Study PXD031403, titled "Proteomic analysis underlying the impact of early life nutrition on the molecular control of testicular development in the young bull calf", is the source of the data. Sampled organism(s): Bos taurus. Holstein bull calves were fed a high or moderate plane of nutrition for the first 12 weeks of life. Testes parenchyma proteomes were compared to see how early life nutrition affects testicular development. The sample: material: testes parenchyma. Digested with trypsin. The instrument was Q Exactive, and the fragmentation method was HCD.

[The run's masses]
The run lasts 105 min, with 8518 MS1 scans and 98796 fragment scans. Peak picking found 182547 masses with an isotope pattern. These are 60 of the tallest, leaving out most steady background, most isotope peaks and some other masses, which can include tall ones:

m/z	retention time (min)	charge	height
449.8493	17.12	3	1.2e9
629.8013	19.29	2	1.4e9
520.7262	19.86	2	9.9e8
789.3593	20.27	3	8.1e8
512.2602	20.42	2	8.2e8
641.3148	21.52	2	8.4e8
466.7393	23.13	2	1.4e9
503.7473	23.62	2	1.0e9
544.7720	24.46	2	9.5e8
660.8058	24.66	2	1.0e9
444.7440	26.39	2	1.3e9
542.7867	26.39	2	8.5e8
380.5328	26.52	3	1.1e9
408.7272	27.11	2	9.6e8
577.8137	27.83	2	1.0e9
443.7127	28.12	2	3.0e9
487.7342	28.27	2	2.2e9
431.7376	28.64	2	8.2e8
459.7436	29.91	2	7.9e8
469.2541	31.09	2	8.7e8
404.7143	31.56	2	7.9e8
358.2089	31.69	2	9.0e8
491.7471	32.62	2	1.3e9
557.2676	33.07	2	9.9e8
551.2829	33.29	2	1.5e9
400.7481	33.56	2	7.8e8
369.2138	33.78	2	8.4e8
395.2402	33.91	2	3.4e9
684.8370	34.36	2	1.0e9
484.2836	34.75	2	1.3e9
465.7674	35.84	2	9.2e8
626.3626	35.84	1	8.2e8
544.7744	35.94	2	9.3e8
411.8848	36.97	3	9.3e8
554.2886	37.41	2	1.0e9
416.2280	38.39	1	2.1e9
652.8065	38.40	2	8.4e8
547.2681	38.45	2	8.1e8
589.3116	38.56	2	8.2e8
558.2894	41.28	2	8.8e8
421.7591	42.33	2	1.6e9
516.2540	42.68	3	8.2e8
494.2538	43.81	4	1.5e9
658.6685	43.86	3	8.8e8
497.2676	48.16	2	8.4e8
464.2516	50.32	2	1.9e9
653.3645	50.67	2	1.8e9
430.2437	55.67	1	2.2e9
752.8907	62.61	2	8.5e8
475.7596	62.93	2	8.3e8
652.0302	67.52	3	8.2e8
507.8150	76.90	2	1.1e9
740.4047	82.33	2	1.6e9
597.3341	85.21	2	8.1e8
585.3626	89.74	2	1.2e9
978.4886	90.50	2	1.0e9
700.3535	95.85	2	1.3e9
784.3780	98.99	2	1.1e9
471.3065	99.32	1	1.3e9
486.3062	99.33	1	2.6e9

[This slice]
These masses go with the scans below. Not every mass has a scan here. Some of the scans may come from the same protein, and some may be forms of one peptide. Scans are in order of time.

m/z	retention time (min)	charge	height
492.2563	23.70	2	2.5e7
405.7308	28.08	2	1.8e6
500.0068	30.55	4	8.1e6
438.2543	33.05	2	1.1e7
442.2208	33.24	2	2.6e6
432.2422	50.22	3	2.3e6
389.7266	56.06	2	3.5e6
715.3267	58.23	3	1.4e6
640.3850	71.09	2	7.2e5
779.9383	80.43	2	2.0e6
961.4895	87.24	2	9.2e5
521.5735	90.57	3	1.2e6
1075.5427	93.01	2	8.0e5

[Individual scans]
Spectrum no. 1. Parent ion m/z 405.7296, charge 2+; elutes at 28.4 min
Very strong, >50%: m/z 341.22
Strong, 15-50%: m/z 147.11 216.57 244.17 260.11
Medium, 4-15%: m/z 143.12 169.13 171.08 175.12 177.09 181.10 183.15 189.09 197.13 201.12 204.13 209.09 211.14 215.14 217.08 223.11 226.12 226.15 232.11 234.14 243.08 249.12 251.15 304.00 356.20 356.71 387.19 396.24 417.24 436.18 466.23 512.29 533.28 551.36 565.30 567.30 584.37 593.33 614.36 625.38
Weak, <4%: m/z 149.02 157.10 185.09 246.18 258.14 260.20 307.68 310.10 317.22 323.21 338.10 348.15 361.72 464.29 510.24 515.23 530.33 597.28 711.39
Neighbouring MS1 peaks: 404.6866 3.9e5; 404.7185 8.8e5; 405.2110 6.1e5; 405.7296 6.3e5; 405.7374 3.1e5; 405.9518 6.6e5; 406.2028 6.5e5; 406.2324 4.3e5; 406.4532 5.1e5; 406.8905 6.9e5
Rank 1: VC[Carbamidomethyl]PIPPK - 0.75
Source protein: Cold shock domain containing C2 (CSDC2, A0AAA9TZN6), if the peptide is right
Peak assignments:
147.11	y1
226.15	y2-H2O
232.11	a2
244.17	y2
260.11	b2
323.21	y3-H2O
341.22	y3
356.20	y6²⁺
551.36	y5
567.30	b5
711.39	y6

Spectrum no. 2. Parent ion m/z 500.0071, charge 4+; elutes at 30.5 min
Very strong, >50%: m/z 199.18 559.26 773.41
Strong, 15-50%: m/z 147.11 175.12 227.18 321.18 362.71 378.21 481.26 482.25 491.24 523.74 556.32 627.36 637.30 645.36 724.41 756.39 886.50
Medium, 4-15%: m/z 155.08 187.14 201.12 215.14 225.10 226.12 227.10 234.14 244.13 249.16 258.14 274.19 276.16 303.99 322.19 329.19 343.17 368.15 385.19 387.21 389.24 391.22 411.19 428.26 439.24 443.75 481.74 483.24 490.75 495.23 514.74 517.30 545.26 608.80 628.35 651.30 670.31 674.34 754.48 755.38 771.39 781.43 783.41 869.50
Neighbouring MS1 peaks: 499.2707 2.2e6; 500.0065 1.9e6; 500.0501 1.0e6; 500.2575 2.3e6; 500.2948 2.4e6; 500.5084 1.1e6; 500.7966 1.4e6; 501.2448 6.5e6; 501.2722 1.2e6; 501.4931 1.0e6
Rank 1: GWLEGSLAGLC[Carbamidomethyl]ELHWLR - 0.60
Source protein: Dishevelled binding antagonist of beta catenin 3 (DACT3, E1BG86), if the peptide is right
Peak assignments:
175.12	y1
329.19	a3
362.71	y5²⁺
724.41	y5
756.39	y13²⁺
Apparently also in the isolation window: LIQQQLEK (2+), giving y1 147.11, b2 227.18, y2 276.16, y3 389.24, y4 517.30, y5 645.36, y6 773.41, y7 886.50

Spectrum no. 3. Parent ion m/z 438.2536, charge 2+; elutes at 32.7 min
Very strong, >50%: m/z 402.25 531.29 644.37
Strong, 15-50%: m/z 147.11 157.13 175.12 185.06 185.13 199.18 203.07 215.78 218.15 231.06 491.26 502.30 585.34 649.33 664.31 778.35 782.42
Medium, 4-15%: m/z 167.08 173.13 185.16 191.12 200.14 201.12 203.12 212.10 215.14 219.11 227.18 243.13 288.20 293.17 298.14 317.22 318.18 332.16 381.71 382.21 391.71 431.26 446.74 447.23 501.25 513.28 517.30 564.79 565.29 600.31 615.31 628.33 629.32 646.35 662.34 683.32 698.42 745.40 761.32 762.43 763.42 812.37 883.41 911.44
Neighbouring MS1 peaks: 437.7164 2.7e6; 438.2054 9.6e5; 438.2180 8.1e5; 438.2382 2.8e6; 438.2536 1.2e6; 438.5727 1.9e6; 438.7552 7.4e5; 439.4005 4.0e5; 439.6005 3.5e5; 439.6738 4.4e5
Rank 1: ILM[Oxidation]AINGK - 0.99
Source protein: Membrane-associated progesterone receptor component 1 (PGRMC1, Q17QC0)
Peak assignments:
147.11	y1
199.18	a2
227.18	b2
318.18	y3
381.71	y7²⁺
431.26	y4
502.30	y5
585.34	y6-CH4SO
649.33	y6
698.42	y7-CH4SO
745.40	y7-NH3
762.43	y7

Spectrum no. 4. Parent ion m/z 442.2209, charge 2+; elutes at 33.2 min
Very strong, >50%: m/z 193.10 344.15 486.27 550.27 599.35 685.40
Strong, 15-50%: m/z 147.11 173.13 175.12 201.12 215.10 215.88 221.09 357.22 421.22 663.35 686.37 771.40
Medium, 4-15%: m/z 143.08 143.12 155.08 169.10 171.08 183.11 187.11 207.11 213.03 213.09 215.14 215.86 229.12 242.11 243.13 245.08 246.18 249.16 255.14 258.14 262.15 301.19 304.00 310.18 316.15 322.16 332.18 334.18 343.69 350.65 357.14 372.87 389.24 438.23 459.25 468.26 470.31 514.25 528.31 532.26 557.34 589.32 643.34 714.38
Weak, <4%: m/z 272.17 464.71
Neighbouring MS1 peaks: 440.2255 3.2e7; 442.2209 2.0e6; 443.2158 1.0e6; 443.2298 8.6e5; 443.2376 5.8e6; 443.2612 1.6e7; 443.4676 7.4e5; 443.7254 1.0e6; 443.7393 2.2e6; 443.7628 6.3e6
Rank 1: GYIEVM[Oxidation]R - 0.99
Source protein: Protein phosphatase 1 regulatory subunit (PPP1R12C, A0A3Q1LWP2)
Peak assignments:
175.12	y1
193.10	a2
221.09	b2
322.16	y2
332.18	y5²⁺
334.18	b3
357.22	y3-CH4SO
421.22	y3
486.27	y4-CH4SO
532.26	y4-H2O
550.27	y4
599.35	y5-CH4SO
663.35	y5

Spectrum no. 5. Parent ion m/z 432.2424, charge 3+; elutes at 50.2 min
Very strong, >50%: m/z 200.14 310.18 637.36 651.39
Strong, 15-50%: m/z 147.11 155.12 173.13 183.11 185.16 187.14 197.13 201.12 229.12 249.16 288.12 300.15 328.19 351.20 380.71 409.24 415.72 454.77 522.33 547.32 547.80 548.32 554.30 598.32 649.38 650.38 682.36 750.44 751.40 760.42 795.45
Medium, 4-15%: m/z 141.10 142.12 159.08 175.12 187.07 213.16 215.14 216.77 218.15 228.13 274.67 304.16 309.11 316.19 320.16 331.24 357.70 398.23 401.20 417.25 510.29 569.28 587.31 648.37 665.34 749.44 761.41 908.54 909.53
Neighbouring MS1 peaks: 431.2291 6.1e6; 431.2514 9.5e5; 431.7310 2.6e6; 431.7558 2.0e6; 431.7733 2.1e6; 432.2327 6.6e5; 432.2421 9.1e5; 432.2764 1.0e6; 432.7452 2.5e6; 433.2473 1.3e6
Rank 1: VTGELIQHLER - 0.99
Source protein: Glutamyl-tRNA(Gln) amidotransferase subunit C, mitochondrial (GATC, Q2KIF1)
Peak assignments:
173.13	a2
175.12	y1
183.11	b2-H2O
201.12	b2
288.12	TGE internal
300.15	GEL internal
304.16	y2
398.23	y6²⁺
401.20	TGEL internal
417.25	y3
454.77	y7²⁺
510.29	y8-H2O²⁺
547.80	y9²⁺
554.30	y4
598.32	y10²⁺
665.34	y5-NH3
682.36	y5
795.45	y6

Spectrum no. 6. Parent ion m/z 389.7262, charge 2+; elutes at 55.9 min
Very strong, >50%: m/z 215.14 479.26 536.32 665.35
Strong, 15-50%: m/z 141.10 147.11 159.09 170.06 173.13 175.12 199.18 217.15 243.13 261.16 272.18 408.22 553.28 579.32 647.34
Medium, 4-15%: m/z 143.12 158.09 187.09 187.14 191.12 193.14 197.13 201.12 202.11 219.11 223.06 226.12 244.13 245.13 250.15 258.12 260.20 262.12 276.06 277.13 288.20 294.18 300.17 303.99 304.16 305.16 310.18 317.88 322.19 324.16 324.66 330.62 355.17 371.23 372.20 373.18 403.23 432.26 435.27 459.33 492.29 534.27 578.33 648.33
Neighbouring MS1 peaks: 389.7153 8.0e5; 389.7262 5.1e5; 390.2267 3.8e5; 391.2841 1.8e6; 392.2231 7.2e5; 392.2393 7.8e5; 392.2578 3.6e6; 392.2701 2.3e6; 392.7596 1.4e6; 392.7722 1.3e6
Rank 1: LSVQGFK - 0.75
Source protein: Kinase (IP6K2, A0AAA9RUQ2), if the peptide is right
Peak assignments:
147.11	y1
173.13	a2
201.12	b2
294.18	y2
479.26	y4
578.33	y5
648.33	y6-NH3

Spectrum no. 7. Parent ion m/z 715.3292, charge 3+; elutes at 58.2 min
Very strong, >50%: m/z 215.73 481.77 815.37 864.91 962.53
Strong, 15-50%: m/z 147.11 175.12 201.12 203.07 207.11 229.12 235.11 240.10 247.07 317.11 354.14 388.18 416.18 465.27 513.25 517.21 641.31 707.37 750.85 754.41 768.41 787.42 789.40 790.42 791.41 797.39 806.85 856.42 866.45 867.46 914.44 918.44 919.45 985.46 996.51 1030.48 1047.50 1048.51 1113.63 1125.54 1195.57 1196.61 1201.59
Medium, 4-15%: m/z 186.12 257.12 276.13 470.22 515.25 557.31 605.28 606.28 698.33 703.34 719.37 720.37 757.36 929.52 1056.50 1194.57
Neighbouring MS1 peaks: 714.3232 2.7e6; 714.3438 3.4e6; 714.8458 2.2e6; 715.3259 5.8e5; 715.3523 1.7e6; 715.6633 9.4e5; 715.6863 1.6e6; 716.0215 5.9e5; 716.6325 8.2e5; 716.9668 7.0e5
Rank 1: SDNVVEGSC[Carbamidomethyl]AEELLQNSHR - 0.99
Source protein: Glutamyl-tRNA(Gln) amidotransferase subunit C, mitochondrial (GATC, Q2KIF1)
Peak assignments:
175.12	y1
203.07	b2
317.11	b3
388.18	a4
416.18	b4
513.25	y4
515.25	b5
641.31	y5
750.85	y13²⁺
754.41	y6
806.85	y14-NH3²⁺
815.37	y14²⁺
864.91	y15²⁺
867.46	y7
914.44	y16²⁺
996.51	y8
1196.61	y10

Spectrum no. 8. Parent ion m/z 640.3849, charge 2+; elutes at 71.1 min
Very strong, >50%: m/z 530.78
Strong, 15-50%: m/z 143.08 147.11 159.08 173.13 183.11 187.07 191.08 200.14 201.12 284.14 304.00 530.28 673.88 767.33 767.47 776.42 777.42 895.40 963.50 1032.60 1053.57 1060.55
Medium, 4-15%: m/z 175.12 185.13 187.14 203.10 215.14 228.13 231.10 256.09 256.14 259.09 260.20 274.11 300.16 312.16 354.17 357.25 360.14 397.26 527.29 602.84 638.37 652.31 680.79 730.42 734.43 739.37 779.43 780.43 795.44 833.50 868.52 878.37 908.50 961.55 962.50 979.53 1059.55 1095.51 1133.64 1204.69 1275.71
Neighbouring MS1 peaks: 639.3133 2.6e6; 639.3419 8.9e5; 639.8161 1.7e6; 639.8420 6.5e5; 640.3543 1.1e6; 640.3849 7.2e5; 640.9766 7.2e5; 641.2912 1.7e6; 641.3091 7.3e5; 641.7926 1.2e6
Rank 1: VGAALTPELAPIK - 0.90
Source protein: TCF3 fusion partner homolog (TFPT, Q17QH7)
Peak assignments:
147.11	y1
200.14	a3
228.13	b3
260.20	y2
357.25	y3
767.47	y7
868.52	y8
Apparently also in the isolation window: VTEELAAATAQVSHLHLK (3+), giving b2 201.12, y3 397.26, y6 734.43, y7 833.50, y9 1032.60, y10 1133.64, y11 1204.69, y12 1275.71

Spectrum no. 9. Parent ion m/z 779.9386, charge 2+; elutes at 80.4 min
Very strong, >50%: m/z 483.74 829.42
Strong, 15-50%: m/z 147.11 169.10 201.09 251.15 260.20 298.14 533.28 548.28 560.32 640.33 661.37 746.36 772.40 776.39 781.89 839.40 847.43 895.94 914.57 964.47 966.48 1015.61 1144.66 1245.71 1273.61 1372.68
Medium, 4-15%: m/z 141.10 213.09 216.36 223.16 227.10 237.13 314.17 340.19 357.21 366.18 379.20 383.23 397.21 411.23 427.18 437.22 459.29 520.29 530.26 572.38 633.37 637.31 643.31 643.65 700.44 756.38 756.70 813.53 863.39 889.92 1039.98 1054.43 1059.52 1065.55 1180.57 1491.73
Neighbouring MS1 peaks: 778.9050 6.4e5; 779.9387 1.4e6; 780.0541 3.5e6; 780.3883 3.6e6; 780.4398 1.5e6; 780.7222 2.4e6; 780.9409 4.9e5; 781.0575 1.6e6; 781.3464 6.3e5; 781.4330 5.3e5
Rank 1: EALTETTLQLAQLK - 0.99
Source protein: Protein phosphatase 1 regulatory subunit (PPP1R12C, A0A3Q1LWP2)
Peak assignments:
147.11	y1
201.09	b2
260.20	y2
314.17	b3
397.21	b4-H2O
459.29	y4
572.38	y5
700.44	y6
746.36	b7
914.57	y8
1015.61	y9
1144.66	y10
1245.71	y11
Apparently also in the isolation window: APEIHLDAPDVDVHGPDWNLK (3+), giving b2 169.10, b3 298.14, b4 411.23, b5 548.28, y4 560.32, b6 661.37, y6 772.40, b7 776.39, y7 829.42, b8 847.43, y8 966.48, b10 1059.52, y9 1065.55, y10 1180.57, b12 1273.61, b13 1372.68, y13 1491.73

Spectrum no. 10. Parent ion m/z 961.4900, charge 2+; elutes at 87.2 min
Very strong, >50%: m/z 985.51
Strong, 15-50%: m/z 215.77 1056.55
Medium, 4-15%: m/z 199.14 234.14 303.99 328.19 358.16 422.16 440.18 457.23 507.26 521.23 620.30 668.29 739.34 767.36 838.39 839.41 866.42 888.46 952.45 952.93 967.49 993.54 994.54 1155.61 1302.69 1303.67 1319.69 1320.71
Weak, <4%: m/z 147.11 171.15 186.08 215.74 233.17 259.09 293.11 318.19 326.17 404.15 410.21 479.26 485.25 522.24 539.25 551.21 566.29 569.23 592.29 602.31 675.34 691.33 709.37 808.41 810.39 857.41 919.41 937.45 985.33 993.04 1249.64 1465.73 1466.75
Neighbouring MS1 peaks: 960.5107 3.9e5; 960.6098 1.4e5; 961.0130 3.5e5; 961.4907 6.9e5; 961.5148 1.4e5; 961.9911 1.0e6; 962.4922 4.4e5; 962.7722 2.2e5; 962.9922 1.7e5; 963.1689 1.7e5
Rank 1: VVEEYFVAPPGNISWSK - 0.99
Source protein: Glutamyl-tRNA(Gln) amidotransferase subunit C, mitochondrial (GATC, Q2KIF1)
Peak assignments:
147.11	y1
171.15	a2
199.14	b2
234.14	y2
259.09	EE internal
293.11	EY internal
328.19	b3
358.16	VEE internal
410.21	YFV internal
422.16	EEY internal
440.18	EYF internal
457.23	b4
507.26	y4
539.25	EYFV internal
569.23	EEYF internal
620.30	b5
767.36	b6
866.42	b7
888.46	y8
937.45	b8
967.49	y9-H2O
985.51	y9
1056.55	y10
1155.61	y11
1302.69	y12
1465.73	y13

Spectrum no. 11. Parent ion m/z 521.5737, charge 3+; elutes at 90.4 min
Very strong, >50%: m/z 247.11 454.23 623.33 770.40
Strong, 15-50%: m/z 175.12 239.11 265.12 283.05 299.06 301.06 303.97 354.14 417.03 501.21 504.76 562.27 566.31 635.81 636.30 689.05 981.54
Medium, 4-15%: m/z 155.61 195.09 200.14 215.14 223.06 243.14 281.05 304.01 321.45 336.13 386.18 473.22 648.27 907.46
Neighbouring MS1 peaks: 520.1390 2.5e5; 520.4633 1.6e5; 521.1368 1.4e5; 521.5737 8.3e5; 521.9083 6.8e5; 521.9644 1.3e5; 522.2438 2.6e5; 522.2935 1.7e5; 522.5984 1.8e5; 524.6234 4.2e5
Rank 1: EYFDTHFGPFFR - 0.99
Source protein: NPC intracellular cholesterol transporter 1 (NPC1, A0A3Q1NDF8)
Peak assignments:
175.12	y1
239.11	TH internal
265.12	a2
336.13	DTH-H2O internal
354.14	DTH internal
386.18	THF internal
454.23	y7²⁺
501.21	FDTH internal
504.76	y8²⁺
562.27	y9²⁺
566.31	y4
623.33	y5
635.81	y10²⁺
770.40	y6
907.46	y7

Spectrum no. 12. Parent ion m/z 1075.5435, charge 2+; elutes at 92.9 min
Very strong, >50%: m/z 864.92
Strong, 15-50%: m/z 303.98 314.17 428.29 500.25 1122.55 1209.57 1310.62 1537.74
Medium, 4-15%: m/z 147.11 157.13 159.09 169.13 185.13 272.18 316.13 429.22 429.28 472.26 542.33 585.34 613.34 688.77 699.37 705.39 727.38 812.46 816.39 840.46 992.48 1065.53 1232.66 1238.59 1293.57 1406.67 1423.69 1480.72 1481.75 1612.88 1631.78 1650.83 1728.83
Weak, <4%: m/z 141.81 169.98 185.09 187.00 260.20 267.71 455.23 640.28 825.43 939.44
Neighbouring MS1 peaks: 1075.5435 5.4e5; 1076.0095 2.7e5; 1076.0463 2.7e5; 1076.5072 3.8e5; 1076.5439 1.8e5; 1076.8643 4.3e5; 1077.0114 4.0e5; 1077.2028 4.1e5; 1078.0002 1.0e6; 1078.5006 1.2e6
Rank 1: ALEWLGSIDTGGTTGYNPGLK - 0.90
Source protein: Ig heavy chain variable region (A0A6B9SDM9)
Peak assignments:
147.11	y1
157.13	a2
159.09	imm W
185.13	b2
260.20	y2
314.17	b3
472.26	a4
500.25	b4
585.34	a5
613.34	b5
1480.72	y15
1537.74	y16
1650.83	y17

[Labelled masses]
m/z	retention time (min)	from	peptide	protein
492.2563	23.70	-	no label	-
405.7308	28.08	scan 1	VC[Carbamidomethyl]PIPPK (uncertain)	CSDC2, if the peptide is right
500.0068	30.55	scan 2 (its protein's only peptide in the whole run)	GWLEGSLAGLC[Carbamidomethyl]ELHWLR (uncertain)	DACT3, if the peptide is right (rests on one peptide)
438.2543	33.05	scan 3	ILM[Oxidation]AINGK	PGRMC1
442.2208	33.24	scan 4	GYIEVM[Oxidation]R	PPP1R12C
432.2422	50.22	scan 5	VTGELIQHLER	GATC
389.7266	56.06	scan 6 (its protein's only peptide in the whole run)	LSVQGFK (uncertain)	IP6K2, if the peptide is right (rests on one peptide)
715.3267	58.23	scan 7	SDNVVEGSC[Carbamidomethyl]AEELLQNSHR	GATC
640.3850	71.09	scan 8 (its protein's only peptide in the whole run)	VGAALTPELAPIK	TFPT (rests on one peptide)
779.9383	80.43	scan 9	EALTETTLQLAQLK	PPP1R12C
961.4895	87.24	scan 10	VVEEYFVAPPGNISWSK	GATC
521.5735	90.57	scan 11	EYFDTHFGPFFR	NPC1
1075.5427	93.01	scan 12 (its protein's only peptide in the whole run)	ALEWLGSIDTGGTTGYNPGLK	Ig heavy chain variable region (A0A6B9SDM9) (rests on one peptide)

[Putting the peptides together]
- Scans 4 and 9: 2 peptides of Protein phosphatase 1 regulatory subunit (PPP1R12C, A0A3Q1LWP2). These scans cover residues 238-244 and 699-712 of its 782 residues.
- Scans 5, 7 and 10: 3 peptides of Glutamyl-tRNA(Gln) amidotransferase subunit C, mitochondrial (GATC, Q2KIF1). These scans cover residues 32-42 and 91-126 of its 136 residues.